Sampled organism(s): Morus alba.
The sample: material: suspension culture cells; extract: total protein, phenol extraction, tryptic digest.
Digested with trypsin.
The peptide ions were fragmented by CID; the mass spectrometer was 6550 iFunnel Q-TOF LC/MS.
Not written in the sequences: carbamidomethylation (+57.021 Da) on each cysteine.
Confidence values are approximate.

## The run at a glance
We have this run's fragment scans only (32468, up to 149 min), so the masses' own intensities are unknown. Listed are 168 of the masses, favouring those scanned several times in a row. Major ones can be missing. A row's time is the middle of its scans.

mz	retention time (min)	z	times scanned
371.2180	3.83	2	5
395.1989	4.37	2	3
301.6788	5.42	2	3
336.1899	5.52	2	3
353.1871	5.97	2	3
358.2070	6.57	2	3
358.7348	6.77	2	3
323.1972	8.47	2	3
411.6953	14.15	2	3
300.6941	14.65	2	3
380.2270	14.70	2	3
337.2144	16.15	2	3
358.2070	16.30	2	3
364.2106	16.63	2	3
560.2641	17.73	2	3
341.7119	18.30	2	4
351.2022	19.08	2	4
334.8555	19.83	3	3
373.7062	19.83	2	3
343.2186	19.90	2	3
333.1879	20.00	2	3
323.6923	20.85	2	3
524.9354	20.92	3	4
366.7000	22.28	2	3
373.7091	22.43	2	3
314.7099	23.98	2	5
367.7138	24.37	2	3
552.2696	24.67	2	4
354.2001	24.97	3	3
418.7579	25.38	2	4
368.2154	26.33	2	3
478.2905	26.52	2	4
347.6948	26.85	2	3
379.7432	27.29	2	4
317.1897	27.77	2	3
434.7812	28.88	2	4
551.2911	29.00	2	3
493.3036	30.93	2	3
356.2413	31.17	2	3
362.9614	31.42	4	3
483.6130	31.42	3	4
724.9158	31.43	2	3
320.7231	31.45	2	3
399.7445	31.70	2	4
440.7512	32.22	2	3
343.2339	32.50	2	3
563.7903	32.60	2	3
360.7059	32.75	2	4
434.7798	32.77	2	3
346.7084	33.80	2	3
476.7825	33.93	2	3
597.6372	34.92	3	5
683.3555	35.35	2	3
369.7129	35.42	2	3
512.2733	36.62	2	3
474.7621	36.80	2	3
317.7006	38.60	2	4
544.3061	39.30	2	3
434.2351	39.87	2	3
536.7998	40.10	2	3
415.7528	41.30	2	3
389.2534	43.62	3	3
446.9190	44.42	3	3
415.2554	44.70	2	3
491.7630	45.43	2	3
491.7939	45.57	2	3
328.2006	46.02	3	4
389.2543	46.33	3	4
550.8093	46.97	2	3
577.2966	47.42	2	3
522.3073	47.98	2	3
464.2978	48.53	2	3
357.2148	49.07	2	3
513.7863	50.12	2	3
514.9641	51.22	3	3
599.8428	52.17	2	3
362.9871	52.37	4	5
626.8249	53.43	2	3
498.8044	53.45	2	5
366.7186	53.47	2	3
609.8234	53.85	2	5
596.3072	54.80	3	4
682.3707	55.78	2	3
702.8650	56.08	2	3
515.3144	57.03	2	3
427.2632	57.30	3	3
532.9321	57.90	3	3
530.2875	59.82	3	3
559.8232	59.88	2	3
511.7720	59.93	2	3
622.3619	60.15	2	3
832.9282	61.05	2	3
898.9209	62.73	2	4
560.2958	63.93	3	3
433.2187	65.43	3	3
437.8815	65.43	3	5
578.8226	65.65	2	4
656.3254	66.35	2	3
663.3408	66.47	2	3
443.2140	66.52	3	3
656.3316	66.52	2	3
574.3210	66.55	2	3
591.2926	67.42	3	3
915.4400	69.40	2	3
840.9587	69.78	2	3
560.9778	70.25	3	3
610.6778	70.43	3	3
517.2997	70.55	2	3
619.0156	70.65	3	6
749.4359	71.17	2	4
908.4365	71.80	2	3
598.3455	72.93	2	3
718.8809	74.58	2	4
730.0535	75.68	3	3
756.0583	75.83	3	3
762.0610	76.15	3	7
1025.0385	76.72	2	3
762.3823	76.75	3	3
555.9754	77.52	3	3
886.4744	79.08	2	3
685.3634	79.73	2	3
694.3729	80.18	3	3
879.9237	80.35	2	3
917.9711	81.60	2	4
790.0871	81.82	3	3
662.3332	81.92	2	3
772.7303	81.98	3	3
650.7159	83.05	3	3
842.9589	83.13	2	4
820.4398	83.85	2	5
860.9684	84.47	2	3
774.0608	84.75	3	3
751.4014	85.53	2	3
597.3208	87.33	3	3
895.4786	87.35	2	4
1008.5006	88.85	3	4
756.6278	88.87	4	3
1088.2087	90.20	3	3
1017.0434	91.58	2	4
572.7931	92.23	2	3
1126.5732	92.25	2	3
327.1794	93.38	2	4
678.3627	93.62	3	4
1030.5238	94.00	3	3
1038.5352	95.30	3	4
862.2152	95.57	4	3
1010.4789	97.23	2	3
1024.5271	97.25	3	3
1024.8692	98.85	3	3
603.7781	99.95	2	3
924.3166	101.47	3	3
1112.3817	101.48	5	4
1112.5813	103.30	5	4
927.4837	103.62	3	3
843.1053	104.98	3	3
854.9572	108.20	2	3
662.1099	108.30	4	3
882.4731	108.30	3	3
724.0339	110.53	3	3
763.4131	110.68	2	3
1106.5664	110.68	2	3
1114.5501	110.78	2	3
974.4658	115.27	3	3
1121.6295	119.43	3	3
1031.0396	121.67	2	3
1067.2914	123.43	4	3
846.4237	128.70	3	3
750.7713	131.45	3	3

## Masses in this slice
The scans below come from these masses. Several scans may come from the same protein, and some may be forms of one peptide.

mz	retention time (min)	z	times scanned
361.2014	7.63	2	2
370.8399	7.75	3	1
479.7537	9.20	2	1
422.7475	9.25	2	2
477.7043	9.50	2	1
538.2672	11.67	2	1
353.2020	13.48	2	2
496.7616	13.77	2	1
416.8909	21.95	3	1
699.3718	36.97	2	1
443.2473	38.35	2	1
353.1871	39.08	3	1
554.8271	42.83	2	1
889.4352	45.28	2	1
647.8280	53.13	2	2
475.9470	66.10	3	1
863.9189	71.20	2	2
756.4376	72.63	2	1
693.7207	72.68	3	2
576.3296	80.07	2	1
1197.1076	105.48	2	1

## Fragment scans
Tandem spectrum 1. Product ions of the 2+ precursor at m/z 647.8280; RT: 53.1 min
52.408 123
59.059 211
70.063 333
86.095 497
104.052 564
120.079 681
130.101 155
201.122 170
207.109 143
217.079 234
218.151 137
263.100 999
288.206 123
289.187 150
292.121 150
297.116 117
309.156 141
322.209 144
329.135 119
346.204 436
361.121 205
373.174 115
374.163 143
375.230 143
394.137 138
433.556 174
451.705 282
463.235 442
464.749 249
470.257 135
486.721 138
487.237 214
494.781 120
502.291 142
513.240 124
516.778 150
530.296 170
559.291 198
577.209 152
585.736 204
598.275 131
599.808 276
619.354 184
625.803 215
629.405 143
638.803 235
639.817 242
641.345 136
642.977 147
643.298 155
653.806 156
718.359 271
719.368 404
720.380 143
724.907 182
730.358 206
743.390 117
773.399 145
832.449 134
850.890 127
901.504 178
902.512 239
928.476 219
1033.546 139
Peaks accounted for: none made
Proposed sequence: no peptide assigned

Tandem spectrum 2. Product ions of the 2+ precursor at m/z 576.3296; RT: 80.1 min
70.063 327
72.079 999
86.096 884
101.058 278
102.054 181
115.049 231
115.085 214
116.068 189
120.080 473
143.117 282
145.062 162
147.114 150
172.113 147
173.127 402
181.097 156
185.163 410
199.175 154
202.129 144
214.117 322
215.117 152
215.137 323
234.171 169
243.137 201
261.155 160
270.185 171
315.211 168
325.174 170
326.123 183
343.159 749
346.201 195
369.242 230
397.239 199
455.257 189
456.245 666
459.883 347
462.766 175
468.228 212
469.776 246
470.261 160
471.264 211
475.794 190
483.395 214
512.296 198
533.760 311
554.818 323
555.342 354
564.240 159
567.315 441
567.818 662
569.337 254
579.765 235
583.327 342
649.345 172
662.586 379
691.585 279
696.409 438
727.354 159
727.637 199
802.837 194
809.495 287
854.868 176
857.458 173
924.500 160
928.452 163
Peaks accounted for: 512.296 is y4 | 583.327 is y5 +A | 696.409 is y6 +I | 809.495 is y7 +L | 469.776 is y8²⁺ +E | 115.049 is b1 +[Carbamyl]-A | 214.117 is b2 +V | 343.159 is b3 +E | 456.245 is b4 +L | 569.337 is b5 +I | 567.315 is parent-H2O²⁺ | 567.818 is parent-NH3²⁺ | 72.079 is immonium V | 86.096 is immonium L/I | 102.054 is immonium E
Proposed sequence: [Carbamyl]-AVELIASHLR
Confidence: 80%
Protein: Poly(RC)-binding protein 1 (L484_024555, W9RHP7, Morus notabilis), if the peptide is right

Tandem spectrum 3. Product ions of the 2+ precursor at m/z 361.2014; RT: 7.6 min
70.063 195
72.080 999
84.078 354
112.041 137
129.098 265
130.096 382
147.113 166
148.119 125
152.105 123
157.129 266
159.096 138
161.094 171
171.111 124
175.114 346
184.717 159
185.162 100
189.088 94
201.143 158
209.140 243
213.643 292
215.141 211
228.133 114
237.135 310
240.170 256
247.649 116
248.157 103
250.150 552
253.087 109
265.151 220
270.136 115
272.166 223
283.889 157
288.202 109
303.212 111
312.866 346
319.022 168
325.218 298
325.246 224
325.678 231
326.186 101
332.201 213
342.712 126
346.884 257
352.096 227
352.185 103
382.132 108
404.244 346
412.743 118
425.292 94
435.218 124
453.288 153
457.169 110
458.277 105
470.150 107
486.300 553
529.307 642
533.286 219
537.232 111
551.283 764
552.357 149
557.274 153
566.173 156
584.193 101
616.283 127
Peaks accounted for: 147.113 is y1 +K | 404.244 is y4 +VSA | 551.283 is y5 +M[Oxidation] | 325.678 is y6²⁺ +V | 171.111 is b2 +AV | 557.274 is b6-H2O | 352.185 is parent-H2O²⁺ | 72.080 is immonium V
Proposed sequence: AVM[Oxidation]VSAK
Confidence: 90%
Protein: Poly(RC)-binding protein 1 (L484_024555, W9RHP7, Morus notabilis)

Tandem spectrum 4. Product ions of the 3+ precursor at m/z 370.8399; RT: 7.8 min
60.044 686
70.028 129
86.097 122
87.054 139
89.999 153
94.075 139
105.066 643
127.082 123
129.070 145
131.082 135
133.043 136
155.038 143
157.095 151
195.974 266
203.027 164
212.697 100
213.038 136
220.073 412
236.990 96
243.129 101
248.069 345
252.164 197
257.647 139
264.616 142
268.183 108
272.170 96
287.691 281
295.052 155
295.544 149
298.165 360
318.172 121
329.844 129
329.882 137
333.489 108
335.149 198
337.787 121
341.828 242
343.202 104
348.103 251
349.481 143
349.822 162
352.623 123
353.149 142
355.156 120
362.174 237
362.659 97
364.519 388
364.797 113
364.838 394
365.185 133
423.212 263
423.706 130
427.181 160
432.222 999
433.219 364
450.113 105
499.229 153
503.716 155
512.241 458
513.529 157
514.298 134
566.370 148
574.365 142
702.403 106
Peaks accounted for: 252.164 is y4²⁺ | 574.365 is y5 +A | 287.691 is y5²⁺ | 432.222 is y7²⁺ +CE | 512.241 is y8²⁺ +C | 341.828 is y8³⁺ | 248.069 is b2 +SC | 343.202 is y6-H2O²⁺ | 423.212 is y7-H2O²⁺ | 423.706 is y7-NH3²⁺ | 503.716 is y8-NH3²⁺ | 60.044 is a1 | 220.073 is a2 | 364.838 is parent-H2O³⁺ | 450.113 is int(CCE) | 86.097 is immonium L/I | 133.043 is immonium C(cam)
Proposed sequence: SCCEASLKR
Confidence: 90%
Protein: Putative aldo-keto reductase 1 (L484_024588, W9RQW4, Morus notabilis)

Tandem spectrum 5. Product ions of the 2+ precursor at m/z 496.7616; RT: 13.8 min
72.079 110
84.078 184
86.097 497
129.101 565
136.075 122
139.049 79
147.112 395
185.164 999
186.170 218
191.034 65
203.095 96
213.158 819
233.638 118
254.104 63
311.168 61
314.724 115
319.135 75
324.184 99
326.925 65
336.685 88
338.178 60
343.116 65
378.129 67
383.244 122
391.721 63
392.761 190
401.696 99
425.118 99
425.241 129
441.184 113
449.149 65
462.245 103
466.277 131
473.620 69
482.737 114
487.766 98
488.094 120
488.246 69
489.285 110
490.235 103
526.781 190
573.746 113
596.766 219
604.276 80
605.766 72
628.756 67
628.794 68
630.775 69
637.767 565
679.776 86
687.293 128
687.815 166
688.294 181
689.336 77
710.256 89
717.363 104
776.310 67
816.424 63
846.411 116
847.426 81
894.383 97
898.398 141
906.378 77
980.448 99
Peaks accounted for: 147.112 is y1 +K | 689.336 is y6 | 490.235 is b4 | 604.276 is b5 +N | 717.363 is b6 +L | 846.411 is b7 +E | 129.101 is y1-H2O | 462.245 is a4 | 487.766 is parent-H2O²⁺ | 488.246 is parent-NH3²⁺ | 86.097 is immonium L/I
Proposed sequence: FRGENLEK
Confidence: 95%
Protein: Putative aldo-keto reductase 1 (L484_024588, W9RQW4, Morus notabilis)

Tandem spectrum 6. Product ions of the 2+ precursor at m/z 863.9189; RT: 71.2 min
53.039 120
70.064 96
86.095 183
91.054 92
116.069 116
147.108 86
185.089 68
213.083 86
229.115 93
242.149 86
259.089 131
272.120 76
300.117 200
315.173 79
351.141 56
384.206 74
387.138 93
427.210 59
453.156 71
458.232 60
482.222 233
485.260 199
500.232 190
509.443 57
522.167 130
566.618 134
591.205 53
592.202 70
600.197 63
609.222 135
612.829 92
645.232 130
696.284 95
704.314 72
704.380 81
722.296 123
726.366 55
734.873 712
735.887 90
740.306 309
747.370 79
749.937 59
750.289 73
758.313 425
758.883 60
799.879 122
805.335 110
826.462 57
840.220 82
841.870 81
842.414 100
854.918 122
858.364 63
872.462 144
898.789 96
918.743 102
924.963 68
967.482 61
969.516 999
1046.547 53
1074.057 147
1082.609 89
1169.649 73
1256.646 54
Peaks accounted for: 704.380 is y6 | 872.462 is y8 +PA | 969.516 is y9 +P | 485.260 is y9²⁺ | 1082.609 is y10 +L | 1169.649 is y11 +S | 1256.646 is y12 +S | 734.873 is y14²⁺ +PD | 259.089 is b2 +EE | 645.232 is b6 | 758.313 is b7 +L | 726.366 is y14-NH3²⁺ | 453.156 is b4-H2O | 740.306 is b7-H2O | 854.918 is parent-H2O²⁺ | 300.117 is int(PDS) | 500.232 is int(PDSSL) | 70.064 is immonium P | 86.095 is immonium L/I
Proposed sequence: EEPDSSLPPAMDGLLR
Confidence: 90%
Protein: Poly(RC)-binding protein 1 (L484_024555, W9RHP7, Morus notabilis)

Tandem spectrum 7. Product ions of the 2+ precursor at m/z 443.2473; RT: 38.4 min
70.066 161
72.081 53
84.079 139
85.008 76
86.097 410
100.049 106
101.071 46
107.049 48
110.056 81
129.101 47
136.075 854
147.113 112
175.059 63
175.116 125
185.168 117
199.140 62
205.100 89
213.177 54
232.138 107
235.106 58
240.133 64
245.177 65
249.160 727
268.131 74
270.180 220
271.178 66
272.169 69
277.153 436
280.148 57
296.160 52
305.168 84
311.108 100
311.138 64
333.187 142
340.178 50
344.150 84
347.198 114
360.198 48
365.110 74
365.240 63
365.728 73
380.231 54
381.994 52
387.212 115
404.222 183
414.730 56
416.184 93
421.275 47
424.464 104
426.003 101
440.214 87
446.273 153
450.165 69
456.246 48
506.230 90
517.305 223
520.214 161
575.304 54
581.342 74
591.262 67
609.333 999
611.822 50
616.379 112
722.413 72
Peaks accounted for: 175.116 is y1 +R | 232.138 is y2 +G | 333.187 is y3 +T | 446.273 is y4 +L | 609.333 is y5 +Y | 305.168 is y5²⁺ | 722.413 is y6 +L | 277.153 is b2 +YL | 440.214 is b3 +Y | 296.160 is y5-H2O²⁺ | 249.160 is a2 | 86.097 is immonium L/I | 136.075 is immonium Y
Proposed sequence: YLYLTGR
Confidence: 99%
Protein: Acyl-[acyl-carrier-protein] desaturase (L484_020392, W9S4A0, Morus notabilis)

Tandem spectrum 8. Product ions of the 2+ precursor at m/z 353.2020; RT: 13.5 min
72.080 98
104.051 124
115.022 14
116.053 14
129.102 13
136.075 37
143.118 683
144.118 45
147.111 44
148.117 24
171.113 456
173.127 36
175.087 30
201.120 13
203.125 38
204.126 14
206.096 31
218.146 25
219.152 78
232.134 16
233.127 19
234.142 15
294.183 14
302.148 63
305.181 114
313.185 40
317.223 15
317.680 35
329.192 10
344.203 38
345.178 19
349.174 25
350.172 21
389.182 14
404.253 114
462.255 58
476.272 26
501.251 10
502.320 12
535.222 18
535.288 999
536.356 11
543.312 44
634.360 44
Against scan 3, the neutral mass is about 16.00 Da lighter. Shared peaks include that scan's b2, y1 and y4. Moved by the same mass, divided by the ion's charge: scan 3's y5 to 535.288, y6²⁺ to 317.680.
Peaks accounted for: 147.111 is y1 +K | 218.146 is y2 +A | 305.181 is y3 +S | 404.253 is y4 +V | 535.288 is y5 +M | 634.360 is y6 +V | 317.680 is y6²⁺ | 171.113 is b2 +AV | 302.148 is b3 +M | 129.102 is y1-H2O | 201.120 is y2-NH3 | 143.118 is a2 | 344.203 is parent-H2O²⁺ | 389.182 is int(MVSA) | 72.080 is immonium V | 104.051 is immonium M
Proposed sequence: AVMVSAK
Confidence: 99%
Protein: Poly(RC)-binding protein 1 (L484_024555, W9RHP7, Morus notabilis)

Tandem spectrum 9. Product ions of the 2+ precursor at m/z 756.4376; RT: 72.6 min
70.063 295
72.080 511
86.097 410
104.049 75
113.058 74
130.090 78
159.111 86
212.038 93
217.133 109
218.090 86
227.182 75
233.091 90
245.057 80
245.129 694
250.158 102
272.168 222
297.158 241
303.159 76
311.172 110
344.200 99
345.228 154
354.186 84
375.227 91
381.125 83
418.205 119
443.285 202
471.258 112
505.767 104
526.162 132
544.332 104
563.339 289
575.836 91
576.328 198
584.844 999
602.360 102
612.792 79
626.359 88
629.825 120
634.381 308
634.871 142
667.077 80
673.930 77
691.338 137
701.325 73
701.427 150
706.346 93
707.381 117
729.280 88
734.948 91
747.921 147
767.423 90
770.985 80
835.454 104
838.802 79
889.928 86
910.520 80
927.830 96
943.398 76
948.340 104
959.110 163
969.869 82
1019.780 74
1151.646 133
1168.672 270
Peaks accounted for: none made
Proposed sequence: not identified

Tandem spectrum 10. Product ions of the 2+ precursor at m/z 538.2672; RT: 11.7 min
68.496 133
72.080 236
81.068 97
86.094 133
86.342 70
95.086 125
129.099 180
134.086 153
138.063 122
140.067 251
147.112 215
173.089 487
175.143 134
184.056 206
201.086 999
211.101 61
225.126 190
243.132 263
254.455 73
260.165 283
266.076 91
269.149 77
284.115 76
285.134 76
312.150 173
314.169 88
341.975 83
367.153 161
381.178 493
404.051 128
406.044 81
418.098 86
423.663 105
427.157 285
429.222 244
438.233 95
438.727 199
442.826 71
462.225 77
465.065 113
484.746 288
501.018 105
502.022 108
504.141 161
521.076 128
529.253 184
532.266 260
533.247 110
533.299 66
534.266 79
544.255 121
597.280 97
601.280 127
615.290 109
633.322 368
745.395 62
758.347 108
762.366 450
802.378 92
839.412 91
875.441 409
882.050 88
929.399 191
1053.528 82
Peaks accounted for: 147.112 is y1 +K | 532.266 is y5 | 633.322 is y6 +T | 762.366 is y7 +E | 875.441 is y8 +I | 438.233 is y8²⁺ | 201.086 is b2 +AE | 314.169 is b3 +I | 544.255 is b5 +ET | 615.290 is b6 +A | 929.399 is b9 +DAQ | 429.222 is y8-H2O²⁺ | 597.280 is b6-H2O | 173.089 is a2 | 529.253 is parent-H2O²⁺ | 86.094 is immonium L/I
Proposed sequence: AEIETADAQK
Confidence: 99%
Protein: Putative G3BP-like protein (L484_021031, W9QR06, Morus notabilis)

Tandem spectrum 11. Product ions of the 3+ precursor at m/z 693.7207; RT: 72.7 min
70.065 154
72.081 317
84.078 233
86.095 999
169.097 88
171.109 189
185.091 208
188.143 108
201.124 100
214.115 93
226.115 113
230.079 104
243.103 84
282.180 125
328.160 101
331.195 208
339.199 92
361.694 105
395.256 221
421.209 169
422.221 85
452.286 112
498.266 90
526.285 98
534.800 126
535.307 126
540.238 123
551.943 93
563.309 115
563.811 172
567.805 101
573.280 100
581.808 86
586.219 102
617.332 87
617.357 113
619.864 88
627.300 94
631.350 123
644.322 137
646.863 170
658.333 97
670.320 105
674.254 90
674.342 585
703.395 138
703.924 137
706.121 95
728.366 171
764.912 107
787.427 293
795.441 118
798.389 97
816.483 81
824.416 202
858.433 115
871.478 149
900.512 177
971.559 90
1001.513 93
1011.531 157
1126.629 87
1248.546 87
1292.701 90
Peaks accounted for: none made
Proposed sequence: unassigned

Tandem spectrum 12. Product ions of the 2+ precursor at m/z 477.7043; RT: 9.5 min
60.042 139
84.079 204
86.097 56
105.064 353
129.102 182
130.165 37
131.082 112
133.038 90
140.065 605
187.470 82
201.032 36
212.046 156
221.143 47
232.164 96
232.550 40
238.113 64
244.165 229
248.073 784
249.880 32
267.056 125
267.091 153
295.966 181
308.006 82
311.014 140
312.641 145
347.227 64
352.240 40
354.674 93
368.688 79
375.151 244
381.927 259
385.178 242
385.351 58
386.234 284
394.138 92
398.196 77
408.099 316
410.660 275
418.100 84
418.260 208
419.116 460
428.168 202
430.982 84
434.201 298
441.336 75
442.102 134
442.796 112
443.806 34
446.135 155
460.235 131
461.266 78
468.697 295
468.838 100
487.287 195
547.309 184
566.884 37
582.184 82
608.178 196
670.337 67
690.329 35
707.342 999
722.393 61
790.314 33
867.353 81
Peaks accounted for: 347.227 is y3 +SLK | 418.260 is y4 +A | 547.309 is y5 +E | 707.342 is y6 +C | 867.353 is y7 +C | 248.073 is b2 +SC | 408.099 is b3 +C | 608.178 is b5 +EA | 129.102 is y1-H2O | 468.697 is parent-H2O²⁺ | 86.097 is immonium L/I
Proposed sequence: SCCEASLK
Confidence: 99%
Protein: Putative aldo-keto reductase 1 (L484_024588, W9RQW4, Morus notabilis)

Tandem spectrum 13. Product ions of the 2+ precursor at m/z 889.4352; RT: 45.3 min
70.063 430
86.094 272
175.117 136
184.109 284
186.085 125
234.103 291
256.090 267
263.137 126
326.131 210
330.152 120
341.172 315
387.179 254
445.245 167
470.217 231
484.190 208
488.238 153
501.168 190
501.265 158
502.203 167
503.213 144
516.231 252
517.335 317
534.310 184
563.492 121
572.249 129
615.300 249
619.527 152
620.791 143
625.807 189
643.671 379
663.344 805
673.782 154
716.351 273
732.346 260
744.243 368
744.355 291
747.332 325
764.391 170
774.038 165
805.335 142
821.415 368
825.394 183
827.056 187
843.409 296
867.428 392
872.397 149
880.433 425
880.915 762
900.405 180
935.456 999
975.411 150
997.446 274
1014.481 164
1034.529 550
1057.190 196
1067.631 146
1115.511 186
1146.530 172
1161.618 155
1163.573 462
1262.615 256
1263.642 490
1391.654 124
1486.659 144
Peaks accounted for: 175.117 is y1 +R | 663.344 is y5 | 764.391 is y6 +T | 821.415 is y7 +G | 935.456 is y8 +N | 1034.529 is y9 +V | 1163.573 is y10 +E | 1262.615 is y11 +V | 1391.654 is y12 +E | 516.231 is b5 | 615.300 is b6 +V | 744.355 is b7 +E | 843.409 is b8 +V | 1014.481 is b10 +NG | 1115.511 is b11 +T | 1146.530 is y10-NH3 | 825.394 is b8-H2O | 997.446 is b10-NH3 | 1486.659 is b14-H2O | 488.238 is a5 | 716.351 is a7 | 880.433 is parent-H2O²⁺ | 880.915 is parent-NH3²⁺ | 263.137 is int(YV) | 70.063 is immonium P | 86.094 is immonium L/I
Proposed sequence: IGTDEVEVNGTPEYVR
Confidence: 99%
Protein: Putative aldo-keto reductase 1 (L484_024588, W9RQW4, Morus notabilis)

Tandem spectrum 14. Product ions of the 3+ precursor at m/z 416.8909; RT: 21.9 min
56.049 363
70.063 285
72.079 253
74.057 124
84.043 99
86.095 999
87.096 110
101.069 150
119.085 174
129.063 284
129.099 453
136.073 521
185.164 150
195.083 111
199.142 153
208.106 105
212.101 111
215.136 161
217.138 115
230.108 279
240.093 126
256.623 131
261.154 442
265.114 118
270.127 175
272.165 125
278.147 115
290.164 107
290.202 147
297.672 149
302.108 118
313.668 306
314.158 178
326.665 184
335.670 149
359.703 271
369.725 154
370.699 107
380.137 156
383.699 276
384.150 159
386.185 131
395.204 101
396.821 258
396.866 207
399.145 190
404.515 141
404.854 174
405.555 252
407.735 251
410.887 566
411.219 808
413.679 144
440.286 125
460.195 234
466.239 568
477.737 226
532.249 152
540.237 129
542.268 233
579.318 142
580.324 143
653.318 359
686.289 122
Peaks accounted for: 395.204 is y3 +YGR | 466.239 is y4 +A | 579.318 is y5 +L | 290.164 is y5²⁺ | 335.670 is b6²⁺ | 208.106 is b2-H2O | 540.237 is b5-NH3 | 270.127 is b5-H2O²⁺ | 653.318 is b6-NH3 | 326.665 is b6-H2O²⁺ | 383.699 is b7-NH3²⁺ | 101.069 is a1 | 410.887 is parent-H2O³⁺ | 411.219 is parent-NH3³⁺ | 70.063 is immonium P | 84.043 is immonium Q-NH3 | 86.095 is immonium L/I | 136.073 is immonium Y
Proposed sequence: QPHHGILAYGR
Confidence: 85%
Protein: Poly(RC)-binding protein 1 (L484_024555, W9RHP7, Morus notabilis)

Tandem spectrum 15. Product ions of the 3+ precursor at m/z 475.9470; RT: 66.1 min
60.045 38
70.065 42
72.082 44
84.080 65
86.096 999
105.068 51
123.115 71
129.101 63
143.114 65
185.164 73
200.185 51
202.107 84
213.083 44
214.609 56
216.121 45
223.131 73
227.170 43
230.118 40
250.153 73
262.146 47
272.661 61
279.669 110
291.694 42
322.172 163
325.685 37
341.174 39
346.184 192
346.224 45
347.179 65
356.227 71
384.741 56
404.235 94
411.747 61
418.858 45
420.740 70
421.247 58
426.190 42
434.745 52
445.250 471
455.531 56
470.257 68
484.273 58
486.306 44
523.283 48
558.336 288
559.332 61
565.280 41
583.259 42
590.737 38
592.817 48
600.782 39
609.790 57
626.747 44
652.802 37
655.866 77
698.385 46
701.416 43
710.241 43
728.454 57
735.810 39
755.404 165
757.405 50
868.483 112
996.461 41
Peaks accounted for: 346.184 is y3 +NGR | 445.250 is y4 +V | 223.131 is y4²⁺ | 558.336 is y5 +L | 279.669 is y5²⁺ | 728.454 is y7 +GI | 592.817 is y11²⁺ | 486.306 is b4 | 698.385 is b6 +PD | 755.404 is b7 +G | 868.483 is b8 +I | 434.745 is b8²⁺ | 70.065 is immonium P | 72.082 is immonium V | 84.080 is immonium K-NH3 | 86.096 is immonium L/I
Proposed sequence: KLPFPDGILVNGR
Confidence: 99%
Protein: L-ascorbate oxidase-like protein (L484_011664, W9RQI7, Morus notabilis)

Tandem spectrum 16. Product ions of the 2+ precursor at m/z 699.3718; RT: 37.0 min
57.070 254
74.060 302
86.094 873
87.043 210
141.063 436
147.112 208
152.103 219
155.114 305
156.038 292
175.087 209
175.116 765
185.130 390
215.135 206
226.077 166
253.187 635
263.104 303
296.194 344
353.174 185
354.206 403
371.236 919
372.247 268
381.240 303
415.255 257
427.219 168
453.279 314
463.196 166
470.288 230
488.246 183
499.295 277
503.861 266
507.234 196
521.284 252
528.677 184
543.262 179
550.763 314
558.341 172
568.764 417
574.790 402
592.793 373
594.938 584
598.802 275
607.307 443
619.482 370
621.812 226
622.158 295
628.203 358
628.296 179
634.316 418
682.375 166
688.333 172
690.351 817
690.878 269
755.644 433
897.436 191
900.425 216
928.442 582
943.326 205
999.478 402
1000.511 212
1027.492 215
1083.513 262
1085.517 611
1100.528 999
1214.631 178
Peaks accounted for: 175.116 is y1 +R | 371.236 is y3 +PV | 499.295 is y4 +Q | 928.442 is y8 | 999.478 is y9 +A | 1100.528 is y10 +T | 550.763 is y10²⁺ | 607.307 is y11²⁺ +L | 185.130 is b2 +IA | 470.288 is b5 +LTA | 1027.492 is b10 | 354.206 is y3-NH3 | 1083.513 is y10-NH3 | 598.802 is y11-NH3²⁺ | 634.316 is y12-NH3²⁺ | 381.240 is b4-H2O | 690.351 is parent-H2O²⁺ | 74.060 is immonium T | 86.094 is immonium L/I
Proposed sequence: IALTADENAQPVR
Confidence: 99%
Protein: Arrestin domain-containing protein A (L484_019429, W9S1P6, Morus notabilis)

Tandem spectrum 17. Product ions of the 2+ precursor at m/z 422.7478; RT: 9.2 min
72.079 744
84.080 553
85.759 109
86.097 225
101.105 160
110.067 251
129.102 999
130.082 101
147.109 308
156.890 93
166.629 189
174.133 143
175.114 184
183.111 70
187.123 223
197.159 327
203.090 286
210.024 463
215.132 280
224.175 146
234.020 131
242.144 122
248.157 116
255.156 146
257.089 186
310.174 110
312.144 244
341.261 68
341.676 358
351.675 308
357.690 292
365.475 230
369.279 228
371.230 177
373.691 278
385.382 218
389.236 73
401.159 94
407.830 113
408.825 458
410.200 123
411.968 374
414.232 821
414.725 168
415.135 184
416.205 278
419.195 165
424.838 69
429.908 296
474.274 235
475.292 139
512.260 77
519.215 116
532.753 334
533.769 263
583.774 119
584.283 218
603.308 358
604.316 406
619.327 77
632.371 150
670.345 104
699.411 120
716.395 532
Peaks accounted for: none made
Proposed sequence: no reliable match

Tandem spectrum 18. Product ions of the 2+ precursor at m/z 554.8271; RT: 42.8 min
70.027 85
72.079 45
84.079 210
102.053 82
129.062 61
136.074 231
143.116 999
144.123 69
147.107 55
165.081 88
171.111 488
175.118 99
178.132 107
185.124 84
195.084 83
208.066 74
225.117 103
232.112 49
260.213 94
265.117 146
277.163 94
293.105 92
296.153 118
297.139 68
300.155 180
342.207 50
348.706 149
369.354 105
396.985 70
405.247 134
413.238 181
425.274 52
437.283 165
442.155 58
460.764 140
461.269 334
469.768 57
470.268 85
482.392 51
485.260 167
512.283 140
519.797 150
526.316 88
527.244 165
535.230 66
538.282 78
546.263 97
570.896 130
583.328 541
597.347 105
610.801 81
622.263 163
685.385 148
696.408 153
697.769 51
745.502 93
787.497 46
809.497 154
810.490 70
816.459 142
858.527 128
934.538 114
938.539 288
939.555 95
Peaks accounted for: 175.118 is y1 +R | 512.283 is y4 +SHL | 583.328 is y5 +A | 696.408 is y6 +I | 348.706 is y6²⁺ | 809.497 is y7 +L | 405.247 is y7²⁺ | 938.539 is y8 +E | 469.768 is y8²⁺ | 171.111 is b2 +AV | 300.155 is b3 +E | 413.238 is b4 +L | 526.316 is b5 +I | 597.347 is b6 +A | 934.538 is b9 +SHL | 460.764 is y8-H2O²⁺ | 461.269 is y8-NH3²⁺ | 143.116 is a2 | 72.079 is immonium V | 102.053 is immonium E
Proposed sequence: AVELIASHLR
Confidence: 99%
Protein: Poly(RC)-binding protein 1 (L484_024555, W9RHP7, Morus notabilis)

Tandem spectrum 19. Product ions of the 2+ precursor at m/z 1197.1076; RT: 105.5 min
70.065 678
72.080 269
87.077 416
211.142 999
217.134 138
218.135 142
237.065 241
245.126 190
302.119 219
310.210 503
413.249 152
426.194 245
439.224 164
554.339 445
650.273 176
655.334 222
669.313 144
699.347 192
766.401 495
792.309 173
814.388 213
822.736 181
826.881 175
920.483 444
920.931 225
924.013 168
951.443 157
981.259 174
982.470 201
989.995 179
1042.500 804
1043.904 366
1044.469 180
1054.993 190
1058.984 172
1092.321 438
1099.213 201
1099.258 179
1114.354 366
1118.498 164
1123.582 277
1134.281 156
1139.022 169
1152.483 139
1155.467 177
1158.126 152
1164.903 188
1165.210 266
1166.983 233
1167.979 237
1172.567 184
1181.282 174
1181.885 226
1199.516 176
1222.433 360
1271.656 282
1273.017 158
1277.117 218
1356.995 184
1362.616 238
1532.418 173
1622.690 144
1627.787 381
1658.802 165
Peaks accounted for: 1271.656 is y10 | 1627.787 is y14 | 814.388 is y14²⁺ | 1042.500 is y18²⁺ | 211.142 is b2 +IP | 310.210 is b3 +V | 766.401 is b7 | 70.065 is immonium P | 72.080 is immonium V
Proposed sequence: IPVPFPDPSGDYTILIGDWYK
Confidence: 90%
Protein: L-ascorbate oxidase-like protein (L484_011664, W9RQI7, Morus notabilis)

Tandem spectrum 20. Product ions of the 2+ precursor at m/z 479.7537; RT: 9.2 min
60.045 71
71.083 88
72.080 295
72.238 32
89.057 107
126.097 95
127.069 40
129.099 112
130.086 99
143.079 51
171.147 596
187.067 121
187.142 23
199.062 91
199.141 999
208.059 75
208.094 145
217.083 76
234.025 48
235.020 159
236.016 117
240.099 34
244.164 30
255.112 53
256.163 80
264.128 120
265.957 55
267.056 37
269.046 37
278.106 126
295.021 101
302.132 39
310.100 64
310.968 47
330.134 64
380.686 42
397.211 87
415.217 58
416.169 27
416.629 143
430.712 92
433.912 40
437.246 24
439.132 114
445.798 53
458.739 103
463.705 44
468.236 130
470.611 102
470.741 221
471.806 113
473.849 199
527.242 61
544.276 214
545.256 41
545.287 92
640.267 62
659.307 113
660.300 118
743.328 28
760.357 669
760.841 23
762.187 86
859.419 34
Peaks accounted for: 544.276 is y5 | 659.307 is y6 +D | 760.357 is y7 +T | 380.686 is y7²⁺ | 859.419 is y8 +V | 199.141 is b2 +VV | 415.217 is b4 +TD | 264.128 is y5-NH3²⁺ | 743.328 is y7-NH3 | 397.211 is b4-H2O | 171.147 is a2 | 470.741 is parent-H2O²⁺ | 217.083 is int(TD) | 72.080 is immonium V
Proposed sequence: VVTDPNTGR
Confidence: 90%
Protein: Polyadenylate-binding protein RBP47B (L484_017881, W9SPF1, Morus notabilis)

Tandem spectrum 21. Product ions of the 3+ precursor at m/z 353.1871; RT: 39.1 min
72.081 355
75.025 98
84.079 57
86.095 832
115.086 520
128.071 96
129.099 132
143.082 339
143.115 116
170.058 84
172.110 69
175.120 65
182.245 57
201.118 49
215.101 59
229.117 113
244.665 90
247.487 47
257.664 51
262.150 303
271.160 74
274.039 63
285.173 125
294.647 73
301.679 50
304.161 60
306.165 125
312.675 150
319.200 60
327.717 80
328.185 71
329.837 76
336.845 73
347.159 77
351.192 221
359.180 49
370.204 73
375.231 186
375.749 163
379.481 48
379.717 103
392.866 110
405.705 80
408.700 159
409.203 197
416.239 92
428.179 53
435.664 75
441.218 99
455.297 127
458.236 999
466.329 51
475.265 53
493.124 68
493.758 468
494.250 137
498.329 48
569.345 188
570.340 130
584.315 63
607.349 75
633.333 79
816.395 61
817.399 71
Peaks accounted for: 175.120 is y1 +R | 304.161 is y2 +E | 441.218 is y3 +H | 294.647 is y4²⁺ +F | 351.192 is y5²⁺ +L | 816.395 is y6 +D | 408.700 is y6²⁺ | 458.236 is y7²⁺ +V | 493.758 is y8²⁺ +A | 143.082 is b2 +AA | 115.086 is a2 | 215.101 is int(VD) | 229.117 is int(DL) | 328.185 is int(VDL) | 72.081 is immonium V | 86.095 is immonium L/I
Proposed sequence: AAVDLFHER
Confidence: 99%
Protein: Haloacid dehalogenase-like hydrolase domain-containing protein (L484_002773, W9R6I4, Morus notabilis)

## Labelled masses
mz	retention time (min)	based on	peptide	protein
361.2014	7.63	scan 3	AVM[Oxidation]VSAK	Poly(RC)-binding protein 1 (W9RHP7)
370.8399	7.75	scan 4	SCCEASLKR	Putative aldo-keto reductase 1 (W9RQW4)
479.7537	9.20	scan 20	VVTDPNTGR	Polyadenylate-binding protein RBP47B (W9SPF1)
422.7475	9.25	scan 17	no label	-
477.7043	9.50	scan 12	SCCEASLK	Putative aldo-keto reductase 1 (W9RQW4)
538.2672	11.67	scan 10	AEIETADAQK	Putative G3BP-like protein (W9QR06)
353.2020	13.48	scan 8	AVMVSAK	Poly(RC)-binding protein 1 (W9RHP7)
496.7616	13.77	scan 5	FRGENLEK	Putative aldo-keto reductase 1 (W9RQW4)
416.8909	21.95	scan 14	QPHHGILAYGR	Poly(RC)-binding protein 1 (W9RHP7)
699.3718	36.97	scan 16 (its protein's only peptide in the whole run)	IALTADENAQPVR	Arrestin domain-containing protein A (W9S1P6) (rests on one peptide)
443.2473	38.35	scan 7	YLYLTGR	Acyl-[acyl-carrier-protein] desaturase (W9S4A0)
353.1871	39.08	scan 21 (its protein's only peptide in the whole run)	AAVDLFHER	Haloacid dehalogenase-like hydrolase domain-containing protein (W9R6I4) (rests on one peptide)
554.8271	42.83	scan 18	AVELIASHLR	Poly(RC)-binding protein 1 (W9RHP7)
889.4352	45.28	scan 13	IGTDEVEVNGTPEYVR	Putative aldo-keto reductase 1 (W9RQW4)
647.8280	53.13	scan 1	no label	-
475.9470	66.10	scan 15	KLPFPDGILVNGR	L-ascorbate oxidase-like protein (W9RQI7)
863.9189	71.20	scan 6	EEPDSSLPPAMDGLLR	Poly(RC)-binding protein 1 (W9RHP7)
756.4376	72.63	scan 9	no label	-
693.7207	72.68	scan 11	no label	-
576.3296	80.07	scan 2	[Carbamyl]-AVELIASHLR (uncertain)	Poly(RC)-binding protein 1 (W9RHP7), if the peptide is right
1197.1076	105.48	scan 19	IPVPFPDPSGDYTILIGDWYK	L-ascorbate oxidase-like protein (W9RQI7)

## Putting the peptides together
- Scans 3, 6, 8, 14 and 18: 4 peptides of Poly(RC)-binding protein 1 (L484_024555, W9RHP7, Morus notabilis). These scans cover residues 116-138, 226-235 and 313-323 of its 462 residues. Scan 2 may belong here too.
- Scans 4, 5, 12 and 13: 4 peptides of Putative aldo-keto reductase 1 (L484_024588, W9RQW4, Morus notabilis). These scans cover residues 96-120 and 239-246 of its 694 residues.
- Scans 15 and 19: 2 peptides of L-ascorbate oxidase-like protein (L484_011664, W9RQI7, Morus notabilis). These scans cover residues 148-168 and 183-195 of its 541 residues.